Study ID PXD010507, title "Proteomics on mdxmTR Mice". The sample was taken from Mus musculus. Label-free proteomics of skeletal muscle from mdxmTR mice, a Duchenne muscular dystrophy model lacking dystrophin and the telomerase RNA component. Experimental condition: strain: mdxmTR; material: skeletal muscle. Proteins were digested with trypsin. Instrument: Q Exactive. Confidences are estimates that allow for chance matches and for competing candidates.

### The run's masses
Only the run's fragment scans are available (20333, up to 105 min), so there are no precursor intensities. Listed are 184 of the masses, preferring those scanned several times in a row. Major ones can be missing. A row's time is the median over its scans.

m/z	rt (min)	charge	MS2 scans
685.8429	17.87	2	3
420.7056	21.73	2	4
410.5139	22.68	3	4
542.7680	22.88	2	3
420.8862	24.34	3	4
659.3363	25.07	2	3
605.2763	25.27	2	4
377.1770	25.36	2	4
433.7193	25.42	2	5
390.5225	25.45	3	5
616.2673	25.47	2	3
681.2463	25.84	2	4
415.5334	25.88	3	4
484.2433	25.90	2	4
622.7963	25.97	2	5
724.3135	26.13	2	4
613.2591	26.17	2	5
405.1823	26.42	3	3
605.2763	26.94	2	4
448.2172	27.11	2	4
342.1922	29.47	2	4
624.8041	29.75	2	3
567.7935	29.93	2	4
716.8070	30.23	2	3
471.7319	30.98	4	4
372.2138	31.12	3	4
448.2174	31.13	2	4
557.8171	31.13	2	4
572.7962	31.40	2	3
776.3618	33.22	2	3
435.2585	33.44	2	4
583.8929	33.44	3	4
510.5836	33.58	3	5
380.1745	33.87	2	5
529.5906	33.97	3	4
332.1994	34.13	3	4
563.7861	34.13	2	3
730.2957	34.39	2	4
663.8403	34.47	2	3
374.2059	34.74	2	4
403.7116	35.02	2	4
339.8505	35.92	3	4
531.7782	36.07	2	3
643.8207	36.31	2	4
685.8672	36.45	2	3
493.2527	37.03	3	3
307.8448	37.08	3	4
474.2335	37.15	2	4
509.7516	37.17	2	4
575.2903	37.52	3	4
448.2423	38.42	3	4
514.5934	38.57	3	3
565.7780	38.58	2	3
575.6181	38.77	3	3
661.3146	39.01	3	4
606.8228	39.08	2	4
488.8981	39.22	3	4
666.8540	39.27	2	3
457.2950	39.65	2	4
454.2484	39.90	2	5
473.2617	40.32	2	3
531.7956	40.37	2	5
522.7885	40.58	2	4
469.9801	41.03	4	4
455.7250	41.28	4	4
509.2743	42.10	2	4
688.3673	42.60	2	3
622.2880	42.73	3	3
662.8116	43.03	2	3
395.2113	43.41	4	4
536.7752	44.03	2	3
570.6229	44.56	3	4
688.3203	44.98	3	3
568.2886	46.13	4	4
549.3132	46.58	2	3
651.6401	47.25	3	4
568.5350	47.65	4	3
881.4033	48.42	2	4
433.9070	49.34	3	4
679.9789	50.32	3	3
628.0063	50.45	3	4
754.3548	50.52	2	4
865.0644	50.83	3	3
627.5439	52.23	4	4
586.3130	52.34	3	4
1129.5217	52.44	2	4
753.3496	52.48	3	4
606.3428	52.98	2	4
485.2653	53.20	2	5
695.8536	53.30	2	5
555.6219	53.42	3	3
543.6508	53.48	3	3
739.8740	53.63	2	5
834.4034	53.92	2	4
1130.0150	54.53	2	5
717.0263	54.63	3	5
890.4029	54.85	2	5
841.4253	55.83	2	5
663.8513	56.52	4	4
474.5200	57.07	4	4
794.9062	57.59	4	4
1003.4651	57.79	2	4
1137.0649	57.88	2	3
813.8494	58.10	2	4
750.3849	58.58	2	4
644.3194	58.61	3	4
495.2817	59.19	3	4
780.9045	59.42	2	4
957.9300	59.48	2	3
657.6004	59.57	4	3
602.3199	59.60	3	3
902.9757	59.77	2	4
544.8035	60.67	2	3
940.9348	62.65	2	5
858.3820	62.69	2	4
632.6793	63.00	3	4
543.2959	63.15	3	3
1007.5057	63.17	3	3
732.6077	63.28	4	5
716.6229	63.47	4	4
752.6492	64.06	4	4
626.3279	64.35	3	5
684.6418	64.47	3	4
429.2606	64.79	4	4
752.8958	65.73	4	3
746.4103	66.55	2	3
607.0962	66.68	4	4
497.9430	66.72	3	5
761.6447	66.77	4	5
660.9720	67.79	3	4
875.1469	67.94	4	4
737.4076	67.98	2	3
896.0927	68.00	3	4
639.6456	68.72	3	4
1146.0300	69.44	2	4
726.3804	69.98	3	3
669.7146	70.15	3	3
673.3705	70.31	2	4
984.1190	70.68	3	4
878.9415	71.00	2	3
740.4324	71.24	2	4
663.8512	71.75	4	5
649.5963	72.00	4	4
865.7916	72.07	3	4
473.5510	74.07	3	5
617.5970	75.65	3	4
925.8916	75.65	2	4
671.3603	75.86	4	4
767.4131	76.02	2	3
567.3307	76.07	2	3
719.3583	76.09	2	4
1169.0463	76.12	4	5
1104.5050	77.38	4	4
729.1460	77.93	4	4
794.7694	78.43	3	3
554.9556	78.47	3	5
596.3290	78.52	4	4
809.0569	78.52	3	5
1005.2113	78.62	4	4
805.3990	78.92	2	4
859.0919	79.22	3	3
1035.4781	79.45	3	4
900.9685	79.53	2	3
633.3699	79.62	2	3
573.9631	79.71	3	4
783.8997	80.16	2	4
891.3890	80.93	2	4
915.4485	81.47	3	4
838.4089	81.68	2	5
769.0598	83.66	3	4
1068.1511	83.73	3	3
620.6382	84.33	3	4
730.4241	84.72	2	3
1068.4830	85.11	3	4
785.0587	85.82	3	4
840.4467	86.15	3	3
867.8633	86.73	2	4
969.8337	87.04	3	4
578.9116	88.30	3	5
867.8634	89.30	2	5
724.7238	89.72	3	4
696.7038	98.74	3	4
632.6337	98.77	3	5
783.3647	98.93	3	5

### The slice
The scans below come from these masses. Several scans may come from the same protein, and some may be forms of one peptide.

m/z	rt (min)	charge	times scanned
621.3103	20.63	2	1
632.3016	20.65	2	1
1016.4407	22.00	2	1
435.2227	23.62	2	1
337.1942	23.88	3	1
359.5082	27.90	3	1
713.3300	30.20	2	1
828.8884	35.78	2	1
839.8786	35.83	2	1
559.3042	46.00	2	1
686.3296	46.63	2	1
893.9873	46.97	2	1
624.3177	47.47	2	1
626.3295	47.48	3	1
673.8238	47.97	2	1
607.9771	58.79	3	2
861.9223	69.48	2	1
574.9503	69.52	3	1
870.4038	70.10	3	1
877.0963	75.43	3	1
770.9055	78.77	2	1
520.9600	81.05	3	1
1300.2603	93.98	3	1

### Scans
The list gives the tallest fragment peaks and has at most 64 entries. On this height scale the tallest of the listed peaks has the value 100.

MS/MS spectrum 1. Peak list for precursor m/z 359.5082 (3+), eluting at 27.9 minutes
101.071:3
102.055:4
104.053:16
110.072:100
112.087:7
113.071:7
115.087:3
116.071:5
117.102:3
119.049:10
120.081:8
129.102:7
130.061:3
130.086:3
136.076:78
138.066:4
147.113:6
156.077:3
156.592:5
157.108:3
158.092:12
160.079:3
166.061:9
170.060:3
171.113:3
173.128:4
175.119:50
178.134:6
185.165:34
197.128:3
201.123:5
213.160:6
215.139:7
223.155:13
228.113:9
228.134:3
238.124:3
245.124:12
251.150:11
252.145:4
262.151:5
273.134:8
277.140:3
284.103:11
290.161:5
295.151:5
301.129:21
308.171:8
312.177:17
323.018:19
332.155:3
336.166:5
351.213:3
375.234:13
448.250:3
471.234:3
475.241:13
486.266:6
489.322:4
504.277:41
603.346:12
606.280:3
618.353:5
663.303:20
Candidates:
- YHLGMYHR: secure
Explained peaks:
101.071:3 "unassigned"
102.055:4 "unassigned"
104.053:16 "imm M"
110.072:100 "imm H"
112.087:7 "imm R-NH3"
113.071:7 "unassigned"
115.087:3 "unassigned"
116.071:5 "unassigned"
117.102:3 "unassigned"
119.049:10 "unassigned"
120.081:8 "unassigned"
129.102:7 "unassigned"
130.061:3 "unassigned"
130.086:3 "unassigned"
136.076:78 "imm Y"
138.066:4 "unassigned"
147.113:6 "unassigned"
156.077:3 "unassigned"
156.592:5 "y2++"
157.108:3 "y1-H2O"
158.092:12 "y1-NH3"
160.079:3 "unassigned"
166.061:9 "unassigned"
170.060:3 "unassigned"
171.113:3 "internal LG"
173.128:4 "unassigned"
175.119:50 "y1"
178.134:6 "unassigned"
185.165:34 "unassigned"
197.128:3 "unassigned"
201.123:5 "unassigned"
213.160:6 "unassigned"
215.139:7 "unassigned"
223.155:13 "internal HL-CO"
228.113:9 "unassigned"
228.134:3 "unassigned"
238.124:3 "y3++"
245.124:12 "unassigned"
251.150:11 "internal HL"
252.145:4 "unassigned"
262.151:5 "unassigned"
273.134:8 "a2"
277.140:3 "unassigned"
284.103:11 "unassigned"
290.161:5 "unassigned"
295.151:5 "y2-NH3"
301.129:21 "b2"
308.171:8 "internal HLG"
312.177:17 "y2"
323.018:19 "unassigned"
332.155:3 "y5++"
336.166:5 "unassigned"
351.213:3 "unassigned"
375.234:13 "unassigned"
448.250:3 "unassigned"
471.234:3 "b4"
475.241:13 "y3"
486.266:6 "unassigned"
489.322:4 "unassigned"
504.277:41 "unassigned"
603.346:12 "unassigned"
606.280:3 "y4"
618.353:5 "unassigned"
663.303:20 "y5"

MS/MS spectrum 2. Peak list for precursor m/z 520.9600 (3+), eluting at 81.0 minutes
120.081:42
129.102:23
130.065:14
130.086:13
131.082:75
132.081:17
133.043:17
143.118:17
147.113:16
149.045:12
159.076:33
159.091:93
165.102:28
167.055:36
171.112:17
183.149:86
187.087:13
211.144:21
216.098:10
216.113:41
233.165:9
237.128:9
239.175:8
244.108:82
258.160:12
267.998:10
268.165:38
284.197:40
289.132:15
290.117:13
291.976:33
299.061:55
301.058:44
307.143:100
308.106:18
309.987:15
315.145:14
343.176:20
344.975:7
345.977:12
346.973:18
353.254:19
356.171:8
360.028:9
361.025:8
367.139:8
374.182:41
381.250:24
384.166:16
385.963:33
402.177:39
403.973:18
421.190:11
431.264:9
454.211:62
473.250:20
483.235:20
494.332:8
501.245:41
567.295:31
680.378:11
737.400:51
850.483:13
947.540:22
Candidates:
- SAGWVIPIGLLFC[+57.0215]K: secure
Explained peaks:
120.081:42 "imm F"
129.102:23 "y1-H2O"
130.065:14 "unassigned"
130.086:13 "y1-NH3"
131.082:75 "a2"
132.081:17 "unassigned"
133.043:17 "imm C(cam)"
143.118:17 "internal IG-CO"
147.113:16 "y1"
149.045:12 "unassigned"
159.076:33 "b2"
159.091:93 "imm W"
165.102:28 "unassigned"
167.055:36 "unassigned"
171.112:17 "internal IG"
183.149:86 "internal IP-CO"
187.087:13 "unassigned"
211.144:21 "internal IP"
216.098:10 "b3"
216.113:41 "internal GW-CO"
233.165:9 "unassigned"
237.128:9 "unassigned"
239.175:8 "unassigned"
244.108:82 "internal GW"
258.160:12 "unassigned"
267.998:10 "unassigned"
268.165:38 "internal PIG"
284.197:40 "internal IGL"
289.132:15 "y2-H2O"
290.117:13 "y2-NH3"
291.976:33 "unassigned"
299.061:55 "unassigned"
301.058:44 "unassigned"
307.143:100 "y2"
308.106:18 "internal FC[+57.0215]"
309.987:15 "unassigned"
315.145:14 "internal AGW"
343.176:20 "internal GWV"
344.975:7 "unassigned"
345.977:12 "unassigned"
346.973:18 "unassigned"
353.254:19 "unassigned"
356.171:8 "unassigned"
360.028:9 "unassigned"
361.025:8 "unassigned"
367.139:8 "unassigned"
374.182:41 "a4"
381.250:24 "internal IPIG"
384.166:16 "b4-H2O"
385.963:33 "unassigned"
402.177:39 "b4"
403.973:18 "unassigned"
421.190:11 "internal LFC[+57.0215]"
431.264:9 "internal GLLF"
454.211:62 "y3"
473.250:20 "a5"
483.235:20 "b5-H2O"
494.332:8 "internal PIGLL"
501.245:41 "b5"
567.295:31 "y4"
680.378:11 "y5"
737.400:51 "y6"
850.483:13 "y7"
947.540:22 "y8"

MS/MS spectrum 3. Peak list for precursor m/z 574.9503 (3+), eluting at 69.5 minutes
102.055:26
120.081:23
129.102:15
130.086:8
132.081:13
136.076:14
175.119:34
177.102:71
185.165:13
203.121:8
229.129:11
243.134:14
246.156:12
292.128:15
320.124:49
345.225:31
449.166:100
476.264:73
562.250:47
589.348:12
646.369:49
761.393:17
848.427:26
Candidates:
- [+57.0215]-FDEILEASDGIMVAR: favoured
Explained peaks:
102.055:26 "imm E"
120.081:23 "imm F"
129.102:15 "unassigned"
130.086:8 "unassigned"
132.081:13 "unassigned"
136.076:14 "unassigned"
175.119:34 "y1"
177.102:71 "a1"
185.165:13 "unassigned"
203.121:8 "unassigned"
229.129:11 "y2-NH3"
243.134:14 "internal EI"
246.156:12 "y2"
292.128:15 "a2"
320.124:49 "b2"
345.225:31 "y3"
449.166:100 "b3"
476.264:73 "y4"
562.250:47 "b4"
589.348:12 "y5"
646.369:49 "y6"
761.393:17 "y7"
848.427:26 "y8"

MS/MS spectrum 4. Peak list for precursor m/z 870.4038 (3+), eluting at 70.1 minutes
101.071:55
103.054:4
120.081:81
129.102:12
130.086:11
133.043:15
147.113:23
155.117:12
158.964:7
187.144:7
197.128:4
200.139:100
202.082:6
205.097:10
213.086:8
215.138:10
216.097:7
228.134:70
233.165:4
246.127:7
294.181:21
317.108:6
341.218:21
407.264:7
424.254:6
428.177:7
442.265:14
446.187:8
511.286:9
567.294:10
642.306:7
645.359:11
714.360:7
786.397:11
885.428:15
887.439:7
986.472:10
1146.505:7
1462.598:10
Candidates:
- [+57.0215]-AVLTSQETLFGGSDC[+57.0215]TGNFC[+57.0215]LFK: favoured
Explained peaks:
101.071:55 "a1"
103.054:4 "unassigned"
120.081:81 "imm F"
129.102:12 "y1-H2O"
130.086:11 "y1-NH3"
133.043:15 "imm C(cam)"
147.113:23 "y1"
155.117:12 "unassigned"
158.964:7 "unassigned"
187.144:7 "internal LT-CO"
197.128:4 "internal LT-H2O"
200.139:100 "a2"
202.082:6 "internal GGS"
205.097:10 "internal FG"
213.086:8 "unassigned"
215.138:10 "internal LT"
216.097:7 "internal SQ"
228.134:70 "b2"
233.165:4 "unassigned"
246.127:7 "unassigned"
294.181:21 "y2"
317.108:6 "internal GGSD"
341.218:21 "b3"
407.264:7 "y3"
424.254:6 "b4-H2O"
428.177:7 "unassigned"
442.265:14 "b4"
446.187:8 "internal TSQE"
511.286:9 "b5-H2O"
567.294:10 "y4"
642.306:7 "unassigned"
645.359:11 "unassigned"
714.360:7 "y5"
786.397:11 "b7"
885.428:15 "y7"
887.439:7 "b8"
986.472:10 "y8"
1146.505:7 "y9"
1462.598:10 "y13"

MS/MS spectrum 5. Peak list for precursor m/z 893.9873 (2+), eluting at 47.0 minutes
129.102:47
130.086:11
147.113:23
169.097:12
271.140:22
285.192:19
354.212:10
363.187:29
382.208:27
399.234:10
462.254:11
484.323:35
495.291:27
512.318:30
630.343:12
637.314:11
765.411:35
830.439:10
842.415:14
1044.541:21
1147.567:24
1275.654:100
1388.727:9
Candidates:
- KGVNLPGAAVDLPAVSEK + a sodium ion in place of a proton (+21.982 Da) (site open): uncertain
Explained peaks:
129.102:47 "y1-H2O"
130.086:11 "y1-NH3"
147.113:23 "y1"
169.097:12 "b2-NH3"
271.140:22 "internal GVN"
285.192:19 "b3"
354.212:10 "unassigned"
363.187:29 "y3"
382.208:27 "b4-NH3"
399.234:10 "b4"
462.254:11 "y4"
484.323:35 "a5"
495.291:27 "b5-NH3"
512.318:30 "b5"
630.343:12 "y6"
637.314:11 "unassigned"
765.411:35 "unassigned"
830.439:10 "unassigned"
842.415:14 "unassigned"
1044.541:21 "b11"
1147.567:24 "unassigned"
1275.654:100 "y13"
1388.727:9 "y14"

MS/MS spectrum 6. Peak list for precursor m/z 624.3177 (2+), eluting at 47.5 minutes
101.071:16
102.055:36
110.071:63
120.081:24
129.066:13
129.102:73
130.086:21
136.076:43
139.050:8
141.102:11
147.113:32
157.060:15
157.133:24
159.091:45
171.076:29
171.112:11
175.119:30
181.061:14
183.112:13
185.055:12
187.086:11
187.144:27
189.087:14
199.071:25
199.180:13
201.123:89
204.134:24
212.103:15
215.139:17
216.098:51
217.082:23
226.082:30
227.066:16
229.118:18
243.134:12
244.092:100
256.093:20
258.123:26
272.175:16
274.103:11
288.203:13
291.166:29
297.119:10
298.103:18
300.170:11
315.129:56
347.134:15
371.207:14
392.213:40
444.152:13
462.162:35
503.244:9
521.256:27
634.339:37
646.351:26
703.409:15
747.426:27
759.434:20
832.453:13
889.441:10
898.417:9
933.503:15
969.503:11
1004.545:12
Candidates:
- NEAWILETSGK: secure
Explained peaks:
101.071:16 "unassigned"
102.055:36 "imm E"
110.071:63 "unassigned"
120.081:24 "unassigned"
129.066:13 "unassigned"
129.102:73 "y1-H2O"
130.086:21 "y1-NH3"
136.076:43 "unassigned"
139.050:8 "unassigned"
141.102:11 "unassigned"
147.113:32 "y1"
157.060:15 "unassigned"
157.133:24 "unassigned"
159.091:45 "imm W"
171.076:29 "unassigned"
171.112:11 "unassigned"
175.119:30 "unassigned"
181.061:14 "unassigned"
183.112:13 "unassigned"
185.055:12 "unassigned"
187.086:11 "unassigned"
187.144:27 "unassigned"
189.087:14 "unassigned"
199.071:25 "unassigned"
199.180:13 "unassigned"
201.123:89 "unassigned"
204.134:24 "y2"
212.103:15 "unassigned"
215.139:17 "unassigned"
216.098:51 "a2"
217.082:23 "unassigned"
226.082:30 "b2-H2O"
227.066:16 "b2-NH3"
229.118:18 "unassigned"
243.134:12 "unassigned"
244.092:100 "b2"
256.093:20 "unassigned"
258.123:26 "unassigned"
272.175:16 "unassigned"
274.103:11 "unassigned"
288.203:13 "unassigned"
291.166:29 "y3"
297.119:10 "b3-H2O"
298.103:18 "b3-NH3"
300.170:11 "unassigned"
315.129:56 "b3"
347.134:15 "unassigned"
371.207:14 "internal AWI"
392.213:40 "y4"
444.152:13 "unassigned"
462.162:35 "unassigned"
503.244:9 "y5-H2O"
521.256:27 "y5"
634.339:37 "y6"
646.351:26 "unassigned"
703.409:15 "unassigned"
747.426:27 "y7"
759.434:20 "unassigned"
832.453:13 "unassigned"
889.441:10 "unassigned"
898.417:9 "unassigned"
933.503:15 "y8"
969.503:11 "unassigned"
1004.545:12 "y9"

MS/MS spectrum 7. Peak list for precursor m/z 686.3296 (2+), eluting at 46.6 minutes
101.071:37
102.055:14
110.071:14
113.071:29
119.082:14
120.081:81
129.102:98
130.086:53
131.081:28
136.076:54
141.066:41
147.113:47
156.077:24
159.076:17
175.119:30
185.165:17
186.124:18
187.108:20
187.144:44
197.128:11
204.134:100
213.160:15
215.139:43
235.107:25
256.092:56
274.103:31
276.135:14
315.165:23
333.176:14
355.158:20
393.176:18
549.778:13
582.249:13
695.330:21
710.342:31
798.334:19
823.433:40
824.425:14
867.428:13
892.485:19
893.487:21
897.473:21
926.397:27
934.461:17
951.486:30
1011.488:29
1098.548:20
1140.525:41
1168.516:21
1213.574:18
Candidates: no confident match

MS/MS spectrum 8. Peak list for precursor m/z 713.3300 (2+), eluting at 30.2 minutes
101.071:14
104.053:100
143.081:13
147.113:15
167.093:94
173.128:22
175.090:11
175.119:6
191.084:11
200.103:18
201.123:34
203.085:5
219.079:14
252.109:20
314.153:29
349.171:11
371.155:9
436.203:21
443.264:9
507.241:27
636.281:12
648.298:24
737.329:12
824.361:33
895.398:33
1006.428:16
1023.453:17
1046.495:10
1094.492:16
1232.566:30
Candidates:
- LSMAQASTEASSDK: secure
Explained peaks:
101.071:14 "imm Q"
104.053:100 "imm M"
143.081:13 "unassigned"
147.113:15 "y1"
167.093:94 "unassigned"
173.128:22 "a2"
175.090:11 "internal MA-CO"
175.119:6 "unassigned"
191.084:11 "internal SM-CO"
200.103:18 "internal AQ"
201.123:34 "b2"
203.085:5 "internal MA"
219.079:14 "internal SM"
252.109:20 "unassigned"
314.153:29 "b3-H2O"
349.171:11 "y3"
371.155:9 "unassigned"
436.203:21 "y4"
443.264:9 "unassigned"
507.241:27 "y5"
636.281:12 "y6"
648.298:24 "unassigned"
737.329:12 "y7"
824.361:33 "y8"
895.398:33 "y9"
1006.428:16 "y10-NH3"
1023.453:17 "y10"
1046.495:10 "unassigned"
1094.492:16 "y11"
1232.566:30 "unassigned"

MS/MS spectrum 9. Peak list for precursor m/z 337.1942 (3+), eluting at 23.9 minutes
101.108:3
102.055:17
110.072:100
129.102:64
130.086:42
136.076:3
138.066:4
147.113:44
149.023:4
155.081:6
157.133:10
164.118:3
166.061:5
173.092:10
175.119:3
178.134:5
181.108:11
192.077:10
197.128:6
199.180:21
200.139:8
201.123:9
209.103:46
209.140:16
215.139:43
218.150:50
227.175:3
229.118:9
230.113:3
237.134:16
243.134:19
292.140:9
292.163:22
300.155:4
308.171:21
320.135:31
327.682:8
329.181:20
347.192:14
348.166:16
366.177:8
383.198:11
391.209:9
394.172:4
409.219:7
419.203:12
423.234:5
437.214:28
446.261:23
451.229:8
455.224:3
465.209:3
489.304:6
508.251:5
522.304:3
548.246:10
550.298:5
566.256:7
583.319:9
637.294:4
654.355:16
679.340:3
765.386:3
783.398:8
Candidates:
- ILEAHVEAK: secure
Explained peaks:
101.108:3 "imm K"
102.055:17 "imm E"
110.072:100 "imm H"
129.102:64 "y1-H2O"
130.086:42 "y1-NH3"
136.076:3 "unassigned"
138.066:4 "unassigned"
147.113:44 "y1"
149.023:4 "unassigned"
155.081:6 "unassigned"
157.133:10 "unassigned"
164.118:3 "unassigned"
166.061:5 "unassigned"
173.092:10 "unassigned"
175.119:3 "unassigned"
178.134:5 "unassigned"
181.108:11 "internal AH-CO"
192.077:10 "unassigned"
197.128:6 "unassigned"
199.180:21 "a2"
200.139:8 "y2-H2O"
201.123:9 "y2-NH3"
209.103:46 "internal AH"
209.140:16 "internal HV-CO"
215.139:43 "internal LE-CO"
218.150:50 "y2"
227.175:3 "b2"
229.118:9 "internal VE"
230.113:3 "unassigned"
237.134:16 "internal HV"
243.134:19 "internal LE"
292.140:9 "unassigned"
292.163:22 "y5++"
300.155:4 "internal VEA"
308.171:21 "internal AHV"
320.135:31 "unassigned"
327.682:8 "y6++"
329.181:20 "y3-H2O"
347.192:14 "y3"
348.166:16 "internal HVE-H2O"
366.177:8 "internal HVE"
383.198:11 "y7-H2O++"
391.209:9 "unassigned"
394.172:4 "unassigned"
409.219:7 "unassigned"
419.203:12 "unassigned"
423.234:5 "unassigned"
437.214:28 "internal EAHV"
446.261:23 "y4"
451.229:8 "internal LEAH"
455.224:3 "unassigned"
465.209:3 "unassigned"
489.304:6 "unassigned"
508.251:5 "unassigned"
522.304:3 "unassigned"
548.246:10 "unassigned"
550.298:5 "unassigned"
566.256:7 "unassigned"
583.319:9 "y5"
637.294:4 "unassigned"
654.355:16 "y6"
679.340:3 "unassigned"
765.386:3 "y7-H2O"
783.398:8 "y7"

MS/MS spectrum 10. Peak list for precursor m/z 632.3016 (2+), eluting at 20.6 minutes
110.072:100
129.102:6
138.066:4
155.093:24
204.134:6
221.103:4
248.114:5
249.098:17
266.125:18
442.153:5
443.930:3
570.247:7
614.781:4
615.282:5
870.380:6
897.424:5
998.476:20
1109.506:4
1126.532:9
Candidates:
- HQTVLDNTEGK + a sodium ion in place of a proton (+21.982 Da) (site open): probable
Explained peaks:
110.072:100 "imm H"
129.102:6 "y1-H2O"
138.066:4 "unassigned"
155.093:24 "unassigned"
204.134:6 "y2"
221.103:4 "unassigned"
248.114:5 "b2-H2O"
249.098:17 "b2-NH3"
266.125:18 "b2"
442.153:5 "unassigned"
443.930:3 "unassigned"
570.247:7 "y5"
614.781:4 "unassigned"
615.282:5 "unassigned"
870.380:6 "unassigned"
897.424:5 "y8"
998.476:20 "y9"
1109.506:4 "y10-NH3"
1126.532:9 "y10"

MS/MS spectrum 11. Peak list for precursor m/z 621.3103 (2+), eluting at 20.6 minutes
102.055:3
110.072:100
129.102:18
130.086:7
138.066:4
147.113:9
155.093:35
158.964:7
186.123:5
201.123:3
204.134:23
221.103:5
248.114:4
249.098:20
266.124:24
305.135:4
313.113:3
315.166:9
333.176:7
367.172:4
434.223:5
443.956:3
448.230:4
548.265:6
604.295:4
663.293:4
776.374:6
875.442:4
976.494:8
Compared with scan 10, the neutral mass is about 21.98 Da lighter. Shared peaks include that scan's b2 and y2. Moved by the same mass: scan 10's y5 to 548.265, y8 to 875.442, y9 to 976.494.
Candidates:
- HQTVLDNTEGK: secure
Explained peaks:
102.055:3 "imm E"
110.072:100 "imm H"
129.102:18 "y1-H2O"
130.086:7 "y1-NH3"
138.066:4 "unassigned"
147.113:9 "y1"
155.093:35 "unassigned"
158.964:7 "unassigned"
186.123:5 "y2-H2O"
201.123:3 "internal TV"
204.134:23 "y2"
221.103:5 "unassigned"
248.114:4 "b2-H2O"
249.098:20 "b2-NH3"
266.124:24 "b2"
305.135:4 "unassigned"
313.113:3 "unassigned"
315.166:9 "y3-H2O"
333.176:7 "y3"
367.172:4 "b3"
434.223:5 "y4"
443.956:3 "unassigned"
448.230:4 "b4-H2O"
548.265:6 "y5"
604.295:4 "unassigned"
663.293:4 "y6"
776.374:6 "y7"
875.442:4 "y8"
976.494:8 "y9"

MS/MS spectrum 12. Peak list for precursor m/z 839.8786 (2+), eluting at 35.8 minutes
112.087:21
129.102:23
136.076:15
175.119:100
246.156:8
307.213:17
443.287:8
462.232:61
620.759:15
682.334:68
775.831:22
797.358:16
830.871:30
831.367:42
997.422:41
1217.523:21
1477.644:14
Candidates:
- KPVDQYEDC[+57.0215]YLAR with a sodium ion in place of a proton (+21.982 Da); the site is not settled: probable
Explained peaks:
112.087:21 "imm R-NH3"
129.102:23 "unassigned"
136.076:15 "imm Y"
175.119:100 "y1"
246.156:8 "y2"
307.213:17 "b3-H2O"
443.287:8 "unassigned"
462.232:61 "b4"
620.759:15 "unassigned"
682.334:68 "y5"
775.831:22 "y12++"
797.358:16 "y6"
830.871:30 "precursor-H2O++"
831.367:42 "precursor-NH3++"
997.422:41 "b8"
1217.523:21 "y9"
1477.644:14 "unassigned"

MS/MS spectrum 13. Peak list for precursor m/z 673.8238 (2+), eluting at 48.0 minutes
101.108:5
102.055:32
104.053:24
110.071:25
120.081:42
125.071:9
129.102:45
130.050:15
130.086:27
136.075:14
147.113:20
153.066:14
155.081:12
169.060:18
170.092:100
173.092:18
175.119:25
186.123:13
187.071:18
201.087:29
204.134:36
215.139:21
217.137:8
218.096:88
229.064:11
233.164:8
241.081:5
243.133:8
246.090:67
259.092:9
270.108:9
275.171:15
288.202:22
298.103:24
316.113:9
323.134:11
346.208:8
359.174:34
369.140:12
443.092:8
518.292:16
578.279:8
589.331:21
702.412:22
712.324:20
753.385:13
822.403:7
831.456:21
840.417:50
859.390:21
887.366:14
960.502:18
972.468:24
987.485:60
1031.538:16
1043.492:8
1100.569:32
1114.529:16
Candidates:
- EGEAEELATELR: secure
Explained peaks:
101.108:5 "unassigned"
102.055:32 "a1"
104.053:24 "unassigned"
110.071:25 "unassigned"
120.081:42 "unassigned"
125.071:9 "unassigned"
129.102:45 "unassigned"
130.050:15 "unassigned"
130.086:27 "unassigned"
136.075:14 "unassigned"
147.113:20 "unassigned"
153.066:14 "unassigned"
155.081:12 "unassigned"
169.060:18 "b2-H2O"
170.092:100 "unassigned"
173.092:18 "unassigned"
175.119:25 "y1"
186.123:13 "unassigned"
187.071:18 "b2"
201.087:29 "unassigned"
204.134:36 "unassigned"
215.139:21 "unassigned"
217.137:8 "unassigned"
218.096:88 "unassigned"
229.064:11 "unassigned"
233.164:8 "unassigned"
241.081:5 "unassigned"
243.133:8 "unassigned"
246.090:67 "unassigned"
259.092:9 "unassigned"
270.108:9 "unassigned"
275.171:15 "unassigned"
288.202:22 "y2"
298.103:24 "b3-H2O"
316.113:9 "b3"
323.134:11 "unassigned"
346.208:8 "unassigned"
359.174:34 "unassigned"
369.140:12 "b4-H2O"
443.092:8 "unassigned"
518.292:16 "y4"
578.279:8 "unassigned"
589.331:21 "y5"
702.412:22 "y6"
712.324:20 "unassigned"
753.385:13 "unassigned"
822.403:7 "unassigned"
831.456:21 "y7"
840.417:50 "unassigned"
859.390:21 "unassigned"
887.366:14 "unassigned"
960.502:18 "y8"
972.468:24 "unassigned"
987.485:60 "unassigned"
1031.538:16 "y9"
1043.492:8 "unassigned"
1100.569:32 "unassigned"
1114.529:16 "unassigned"

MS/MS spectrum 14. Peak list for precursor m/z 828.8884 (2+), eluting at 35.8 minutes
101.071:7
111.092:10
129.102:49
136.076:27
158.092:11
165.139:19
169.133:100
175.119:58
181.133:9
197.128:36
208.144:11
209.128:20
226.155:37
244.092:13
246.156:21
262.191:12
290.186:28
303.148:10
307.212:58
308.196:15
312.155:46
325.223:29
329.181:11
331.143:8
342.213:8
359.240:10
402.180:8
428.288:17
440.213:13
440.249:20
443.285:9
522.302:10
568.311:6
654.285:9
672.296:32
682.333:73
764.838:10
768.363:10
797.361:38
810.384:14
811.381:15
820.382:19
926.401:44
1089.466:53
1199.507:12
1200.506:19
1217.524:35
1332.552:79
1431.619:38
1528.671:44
Relative to scan 12, this peptide measures about 21.98 Da lighter. Recurring here: scan 12's y1, y2, y5, y6 and y9. Moved by the same mass, divided by the ion's charge: that scan's b4 to 440.249, y12++ to 764.838.
Candidates:
- KPVDQYEDC[+57.0215]YLAR: secure
Explained peaks:
101.071:7 "imm Q"
111.092:10 "unassigned"
129.102:49 "unassigned"
136.076:27 "imm Y"
158.092:11 "y1-NH3"
165.139:19 "unassigned"
169.133:100 "internal PV-CO"
175.119:58 "y1"
181.133:9 "unassigned"
197.128:36 "internal PV"
208.144:11 "b2-H2O"
209.128:20 "b2-NH3"
226.155:37 "b2"
244.092:13 "internal DQ"
246.156:21 "y2"
262.191:12 "unassigned"
290.186:28 "unassigned"
303.148:10 "unassigned"
307.212:58 "b3-H2O"
308.196:15 "b3-NH3"
312.155:46 "internal PVD"
325.223:29 "b3"
329.181:11 "unassigned"
331.143:8 "unassigned"
342.213:8 "y3-NH3"
359.240:10 "y3"
402.180:8 "unassigned"
428.288:17 "unassigned"
440.213:13 "internal PVDQ"
440.249:20 "b4"
443.285:9 "unassigned"
522.302:10 "y4"
568.311:6 "b5"
654.285:9 "unassigned"
672.296:32 "unassigned"
682.333:73 "y5"
764.838:10 "y12++"
768.363:10 "unassigned"
797.361:38 "y6"
810.384:14 "unassigned"
811.381:15 "unassigned"
820.382:19 "unassigned"
926.401:44 "y7"
1089.466:53 "y8"
1199.507:12 "y9-H2O"
1200.506:19 "y9-NH3"
1217.524:35 "y9"
1332.552:79 "y10"
1431.619:38 "y11"
1528.671:44 "y12"

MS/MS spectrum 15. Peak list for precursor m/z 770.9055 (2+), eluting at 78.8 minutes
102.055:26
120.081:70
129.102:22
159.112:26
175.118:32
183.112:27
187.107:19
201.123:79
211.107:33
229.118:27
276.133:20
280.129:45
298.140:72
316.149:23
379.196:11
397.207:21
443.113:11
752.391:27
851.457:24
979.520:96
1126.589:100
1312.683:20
Candidates:
- EVSVFGAVSELFTR: secure
Explained peaks:
102.055:26 "a1"
120.081:70 "imm F"
129.102:22 "unassigned"
159.112:26 "internal VS-CO"
175.118:32 "y1"
183.112:27 "unassigned"
187.107:19 "internal VS"
201.123:79 "a2"
211.107:33 "b2-H2O"
229.118:27 "b2"
276.133:20 "internal FGA"
280.129:45 "unassigned"
298.140:72 "b3-H2O"
316.149:23 "b3"
379.196:11 "unassigned"
397.207:21 "b4-H2O"
443.113:11 "unassigned"
752.391:27 "y6"
851.457:24 "y7"
979.520:96 "y9"
1126.589:100 "y10"
1312.683:20 "y12"

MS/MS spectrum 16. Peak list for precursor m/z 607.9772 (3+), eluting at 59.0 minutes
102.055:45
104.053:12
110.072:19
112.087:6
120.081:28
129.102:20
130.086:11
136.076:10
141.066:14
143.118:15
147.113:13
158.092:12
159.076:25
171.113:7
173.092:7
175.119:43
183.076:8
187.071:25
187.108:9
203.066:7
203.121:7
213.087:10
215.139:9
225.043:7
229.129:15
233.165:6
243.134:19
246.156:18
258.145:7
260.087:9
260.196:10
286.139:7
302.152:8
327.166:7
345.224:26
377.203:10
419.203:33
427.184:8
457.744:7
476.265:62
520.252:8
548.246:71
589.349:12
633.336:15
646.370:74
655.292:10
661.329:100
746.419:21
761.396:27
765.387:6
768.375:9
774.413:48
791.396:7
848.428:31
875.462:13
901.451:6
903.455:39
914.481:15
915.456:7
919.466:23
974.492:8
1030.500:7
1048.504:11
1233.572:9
Candidates:
- RFDEILEASDGIMVAR: secure
Explained peaks:
102.055:45 "imm E"
104.053:12 "imm M"
110.072:19 "unassigned"
112.087:6 "imm R-NH3"
120.081:28 "imm F"
129.102:20 "unassigned"
130.086:11 "unassigned"
136.076:10 "unassigned"
141.066:14 "internal AS-H2O"
143.118:15 "internal GI-CO"
147.113:13 "unassigned"
158.092:12 "y1-NH3"
159.076:25 "internal AS"
171.113:7 "internal GI"
173.092:7 "unassigned"
175.119:43 "y1"
183.076:8 "unassigned"
187.071:25 "unassigned"
187.108:9 "unassigned"
203.066:7 "internal SD"
203.121:7 "unassigned"
213.087:10 "unassigned"
215.139:9 "internal EI-CO"
225.043:7 "unassigned"
229.129:15 "y2-NH3"
233.165:6 "unassigned"
243.134:19 "internal EI"
246.156:18 "y2"
258.145:7 "unassigned"
260.087:9 "internal SDG"
260.196:10 "unassigned"
286.139:7 "internal DGI"
302.152:8 "internal GIM"
327.166:7 "unassigned"
345.224:26 "y3"
377.203:10 "unassigned"
419.203:33 "b3"
427.184:8 "unassigned"
457.744:7 "unassigned"
476.265:62 "y4"
520.252:8 "a4"
548.246:71 "b4"
589.349:12 "y5"
633.336:15 "a5"
646.370:74 "y6"
655.292:10 "unassigned"
661.329:100 "b5"
746.419:21 "a6"
761.396:27 "y7"
765.387:6 "unassigned"
768.375:9 "unassigned"
774.413:48 "b6"
791.396:7 "unassigned"
848.428:31 "y8"
875.462:13 "a7"
901.451:6 "y9-H2O"
903.455:39 "b7"
914.481:15 "unassigned"
915.456:7 "unassigned"
919.466:23 "y9"
974.492:8 "b8"
1030.500:7 "y10-H2O"
1048.504:11 "y10"
1233.572:9 "b11"

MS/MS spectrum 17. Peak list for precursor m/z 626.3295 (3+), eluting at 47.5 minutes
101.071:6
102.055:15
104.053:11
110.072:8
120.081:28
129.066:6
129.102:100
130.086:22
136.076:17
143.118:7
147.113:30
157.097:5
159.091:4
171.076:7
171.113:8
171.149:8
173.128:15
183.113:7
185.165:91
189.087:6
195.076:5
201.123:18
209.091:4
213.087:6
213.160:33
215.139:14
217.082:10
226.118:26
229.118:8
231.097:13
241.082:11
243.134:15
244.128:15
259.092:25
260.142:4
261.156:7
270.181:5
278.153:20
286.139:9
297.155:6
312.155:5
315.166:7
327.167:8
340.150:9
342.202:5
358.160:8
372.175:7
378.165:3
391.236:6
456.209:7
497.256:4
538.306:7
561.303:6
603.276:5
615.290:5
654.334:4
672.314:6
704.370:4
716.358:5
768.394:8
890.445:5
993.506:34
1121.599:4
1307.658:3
Candidates:
- VLEEVADKPQTEFLMK: secure
Explained peaks:
101.071:6 "imm Q"
102.055:15 "imm E"
104.053:11 "imm M"
110.072:8 "unassigned"
120.081:28 "imm F"
129.066:6 "unassigned"
129.102:100 "y1-H2O"
130.086:22 "y1-NH3"
136.076:17 "unassigned"
143.118:7 "unassigned"
147.113:30 "y1"
157.097:5 "unassigned"
159.091:4 "unassigned"
171.076:7 "unassigned"
171.113:8 "unassigned"
171.149:8 "unassigned"
173.128:15 "unassigned"
183.113:7 "unassigned"
185.165:91 "a2"
189.087:6 "unassigned"
195.076:5 "unassigned"
201.123:18 "unassigned"
209.091:4 "unassigned"
213.087:6 "unassigned"
213.160:33 "b2"
215.139:14 "unassigned"
217.082:10 "unassigned"
226.118:26 "unassigned"
229.118:8 "unassigned"
231.097:13 "unassigned"
241.082:11 "unassigned"
243.134:15 "unassigned"
244.128:15 "unassigned"
259.092:25 "unassigned"
260.142:4 "y2-H2O"
261.156:7 "unassigned"
270.181:5 "unassigned"
278.153:20 "y2"
286.139:9 "internal VAD"
297.155:6 "unassigned"
312.155:5 "unassigned"
315.166:7 "internal ADK"
327.167:8 "internal PQT"
340.150:9 "internal EEV-H2O"
342.202:5 "b3"
358.160:8 "internal EEV"
372.175:7 "internal LEE"
378.165:3 "internal TEF"
391.236:6 "y3"
456.209:7 "internal PQTE"
497.256:4 "y8++"
538.306:7 "y4"
561.303:6 "y9++"
603.276:5 "internal PQTEF"
615.290:5 "unassigned"
654.334:4 "y11++"
672.314:6 "unassigned"
704.370:4 "unassigned"
716.358:5 "internal PQTEFL"
768.394:8 "y6"
890.445:5 "unassigned"
993.506:34 "y8"
1121.599:4 "y9"
1307.658:3 "y11"

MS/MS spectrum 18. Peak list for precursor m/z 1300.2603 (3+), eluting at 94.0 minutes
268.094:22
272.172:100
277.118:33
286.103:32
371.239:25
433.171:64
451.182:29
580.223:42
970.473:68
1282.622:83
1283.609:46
Candidates:
- [+42.0106]-SSSFELSVQDLNDLLSDGSGC[+57.0215]YSLPSQPC[+57.0215]NEVVPR: uncertain
Explained peaks:
268.094:22 "unassigned"
272.172:100 "y2"
277.118:33 "internal FE"
286.103:32 "b3-H2O"
371.239:25 "y3"
433.171:64 "b4-H2O"
451.182:29 "b4"
580.223:42 "b5"
970.473:68 "y8"
1282.622:83 "y11"
1283.609:46 "unassigned"

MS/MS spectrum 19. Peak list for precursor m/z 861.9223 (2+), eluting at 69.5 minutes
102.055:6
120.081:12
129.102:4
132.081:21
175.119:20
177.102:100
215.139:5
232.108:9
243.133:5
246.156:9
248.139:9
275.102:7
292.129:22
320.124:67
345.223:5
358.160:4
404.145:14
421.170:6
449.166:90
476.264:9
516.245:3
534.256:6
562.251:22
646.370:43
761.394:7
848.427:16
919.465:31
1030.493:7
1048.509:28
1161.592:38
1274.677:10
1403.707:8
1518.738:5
Against scan 16, the neutral mass is about 99.08 Da lighter. The peaks in common include that scan's y2, y3, y4, y6, y7, y8, y9 and y10. Moved by the same mass: that scan's b3 to 320.124 (b2 here), b4 to 449.166 (b3 here), b5 to 562.251 (b4 here).
Candidates:
- [+57.0215]-FDEILEASDGIMVAR: probable
Explained peaks:
102.055:6 "imm E"
120.081:12 "imm F"
129.102:4 "unassigned"
132.081:21 "unassigned"
175.119:20 "y1"
177.102:100 "a1"
215.139:5 "internal EI-CO"
232.108:9 "unassigned"
243.133:5 "internal EI"
246.156:9 "y2"
248.139:9 "unassigned"
275.102:7 "unassigned"
292.129:22 "a2"
320.124:67 "b2"
345.223:5 "y3"
358.160:4 "internal DEI"
404.145:14 "unassigned"
421.170:6 "a3"
449.166:90 "b3"
476.264:9 "y4"
516.245:3 "y10-NH3++"
534.256:6 "a4"
562.251:22 "b4"
646.370:43 "y6"
761.394:7 "y7"
848.427:16 "y8"
919.465:31 "y9"
1030.493:7 "y10-H2O"
1048.509:28 "y10"
1161.592:38 "y11"
1274.677:10 "y12"
1403.707:8 "y13"
1518.738:5 "y14"

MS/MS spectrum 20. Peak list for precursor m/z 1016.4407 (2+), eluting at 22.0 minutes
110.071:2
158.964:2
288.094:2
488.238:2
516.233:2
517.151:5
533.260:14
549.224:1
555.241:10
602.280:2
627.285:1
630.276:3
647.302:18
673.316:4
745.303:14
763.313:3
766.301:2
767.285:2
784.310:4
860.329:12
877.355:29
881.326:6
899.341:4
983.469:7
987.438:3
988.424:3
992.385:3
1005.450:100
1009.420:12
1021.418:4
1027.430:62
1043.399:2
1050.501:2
Candidates: none found

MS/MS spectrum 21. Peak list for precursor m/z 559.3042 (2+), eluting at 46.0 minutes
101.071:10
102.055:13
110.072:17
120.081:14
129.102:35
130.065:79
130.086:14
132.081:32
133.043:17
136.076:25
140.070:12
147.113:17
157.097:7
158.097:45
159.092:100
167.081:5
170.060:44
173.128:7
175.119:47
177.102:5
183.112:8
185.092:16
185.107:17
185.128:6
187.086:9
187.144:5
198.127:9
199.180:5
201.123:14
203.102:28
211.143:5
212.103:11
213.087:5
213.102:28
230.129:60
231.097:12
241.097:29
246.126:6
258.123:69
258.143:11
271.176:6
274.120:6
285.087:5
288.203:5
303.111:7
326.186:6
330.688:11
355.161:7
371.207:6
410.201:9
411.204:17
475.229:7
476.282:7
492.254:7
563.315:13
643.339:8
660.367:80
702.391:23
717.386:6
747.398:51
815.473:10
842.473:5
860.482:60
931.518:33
Candidates:
- WALSPSSTLR: secure
Explained peaks:
101.071:10 "unassigned"
102.055:13 "unassigned"
110.072:17 "unassigned"
120.081:14 "unassigned"
129.102:35 "unassigned"
130.065:79 "unassigned"
130.086:14 "unassigned"
132.081:32 "unassigned"
133.043:17 "unassigned"
136.076:25 "unassigned"
140.070:12 "unassigned"
147.113:17 "unassigned"
157.097:7 "internal SP-CO"
158.097:45 "unassigned"
159.092:100 "imm W"
167.081:5 "internal SP-H2O"
170.060:44 "unassigned"
173.128:7 "internal LS-CO"
175.119:47 "y1"
177.102:5 "unassigned"
183.112:8 "internal LS-H2O"
185.092:16 "internal SP"
185.107:17 "unassigned"
185.128:6 "internal AL"
187.086:9 "unassigned"
187.144:5 "unassigned"
198.127:9 "unassigned"
199.180:5 "unassigned"
201.123:14 "internal LS"
203.102:28 "unassigned"
211.143:5 "unassigned"
212.103:11 "unassigned"
213.087:5 "unassigned"
213.102:28 "unassigned"
230.129:60 "a2"
231.097:12 "unassigned"
241.097:29 "unassigned"
246.126:6 "unassigned"
258.123:69 "b2"
258.143:11 "unassigned"
271.176:6 "y2-NH3"
274.120:6 "unassigned"
285.087:5 "unassigned"
288.203:5 "y2"
303.111:7 "unassigned"
326.186:6 "unassigned"
330.688:11 "y6++"
355.161:7 "unassigned"
371.207:6 "b3"
410.201:9 "unassigned"
411.204:17 "unassigned"
475.229:7 "unassigned"
476.282:7 "y4"
492.254:7 "unassigned"
563.315:13 "y5"
643.339:8 "y6-NH3"
660.367:80 "y6"
702.391:23 "unassigned"
717.386:6 "unassigned"
747.398:51 "y7"
815.473:10 "unassigned"
842.473:5 "y8-H2O"
860.482:60 "y8"
931.518:33 "y9"

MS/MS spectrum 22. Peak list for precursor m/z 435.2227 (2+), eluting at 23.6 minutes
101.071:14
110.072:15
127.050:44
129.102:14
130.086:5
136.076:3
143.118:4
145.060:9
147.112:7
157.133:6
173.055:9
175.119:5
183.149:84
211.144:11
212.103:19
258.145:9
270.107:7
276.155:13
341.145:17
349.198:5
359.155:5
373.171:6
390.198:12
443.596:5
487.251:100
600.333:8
Candidates:
- GDPIPNEK: secure
Explained peaks:
101.071:14 "unassigned"
110.072:15 "unassigned"
127.050:44 "unassigned"
129.102:14 "y1-H2O"
130.086:5 "y1-NH3"
136.076:3 "unassigned"
143.118:4 "unassigned"
145.060:9 "a2"
147.112:7 "y1"
157.133:6 "unassigned"
173.055:9 "b2"
175.119:5 "unassigned"
183.149:84 "internal PI-CO"
211.144:11 "internal PI"
212.103:19 "internal PN"
258.145:9 "y2-H2O"
270.107:7 "b3"
276.155:13 "y2"
341.145:17 "internal PNE"
349.198:5 "y6++"
359.155:5 "unassigned"
373.171:6 "y3-NH3"
390.198:12 "y3"
443.596:5 "unassigned"
487.251:100 "y4"
600.333:8 "y5"

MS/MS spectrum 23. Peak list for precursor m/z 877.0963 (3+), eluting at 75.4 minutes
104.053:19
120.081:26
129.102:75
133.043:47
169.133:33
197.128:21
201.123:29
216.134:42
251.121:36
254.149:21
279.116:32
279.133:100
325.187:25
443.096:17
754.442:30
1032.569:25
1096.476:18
Candidates:
- MFMSELSGNVIDIC[+57.0215]PVGALTSKPY: uncertain
Explained peaks:
104.053:19 "imm M"
120.081:26 "imm F"
129.102:75 "unassigned"
133.043:47 "imm C(cam)"
169.133:33 "internal PV-CO"
197.128:21 "internal PV"
201.123:29 "internal LS"
216.134:42 "internal SK"
251.121:36 "a2"
254.149:21 "internal PVG"
279.116:32 "b2"
279.133:100 "y2"
325.187:25 "internal PVGA"
443.096:17 "unassigned"
754.442:30 "unassigned"
1032.569:25 "y10"
1096.476:18 "b10"

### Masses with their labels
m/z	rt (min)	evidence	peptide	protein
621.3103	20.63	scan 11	HQTVLDNTEGK	Tf
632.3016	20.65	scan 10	HQTVLDNTEGK plus a sodium ion in place of a proton (+21.982 Da), site not determined	Tf
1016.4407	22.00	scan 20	unassigned	-
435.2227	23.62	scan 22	GDPIPNEK	Mug1
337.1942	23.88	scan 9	ILEAHVEAK	Trim72
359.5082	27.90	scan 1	YHLGMYHR	Ogdh
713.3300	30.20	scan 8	LSMAQASTEASSDK	Padi2
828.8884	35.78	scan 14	KPVDQYEDC[+57.0215]YLAR	Tf
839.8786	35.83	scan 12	KPVDQYEDC[+57.0215]YLAR with a sodium ion in place of a proton (+21.982 Da) (unlocalised)	Tf
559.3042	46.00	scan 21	WALSPSSTLR	Padi2
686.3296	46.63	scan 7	unassigned	-
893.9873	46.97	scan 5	KGVNLPGAAVDLPAVSEK, carrying a sodium ion in place of a proton (+21.982 Da) at an undetermined site (only a guess)	Pkm, if the peptide is right
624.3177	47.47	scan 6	NEAWILETSGK	Scrn3
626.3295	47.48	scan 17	VLEEVADKPQTEFLMK	Trim72
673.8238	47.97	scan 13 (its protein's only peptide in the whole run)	EGEAEELATELR	Sbk2 (rests on one peptide)
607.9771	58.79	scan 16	RFDEILEASDGIMVAR	Pkm
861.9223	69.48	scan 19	[+57.0215]-FDEILEASDGIMVAR	Pkm
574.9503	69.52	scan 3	[+57.0215]-FDEILEASDGIMVAR (uncertain)	Pkm, if the peptide is right
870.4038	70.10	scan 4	[+57.0215]-AVLTSQETLFGGSDC[+57.0215]TGNFC[+57.0215]LFK (uncertain)	Tf, if the peptide is right
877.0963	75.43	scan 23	MFMSELSGNVIDIC[+57.0215]PVGALTSKPY (uncertain)	Ndufs1, if the peptide is right
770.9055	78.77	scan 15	EVSVFGAVSELFTR	Hmgcl
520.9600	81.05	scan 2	SAGWVIPIGLLFC[+57.0215]K	Tf
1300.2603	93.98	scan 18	[+42.0106]-SSSFELSVQDLNDLLSDGSGC[+57.0215]YSLPSQPC[+57.0215]NEVVPR (uncertain)	Dusp3, if the peptide is right

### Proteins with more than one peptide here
- Scans 2, 10, 11, 12 and 14: 3 peptides of Serotransferrin (Tf, Q921I1). These scans cover residues 144-157, 252-264 and 555-565 of its 697 residues. Scan 4 may belong here too.
- Scans 8 and 21: 2 peptides of Protein-arginine deiminase type-2 (Padi2, Q08642). These scans cover residues 77-100 of its 673 residues.
- Scans 9 and 17: 2 peptides of Tripartite motif-containing protein 72 (Trim72, Q1XH17). These scans cover residues 225-240 and 390-398 of its 477 residues.
- Scans 16 and 19: 2 peptides of Pyruvate kinase PKM (Pkm, P52480). These scans cover residues 279-294 of its 531 residues. Scans 3 and 5 may belong here too.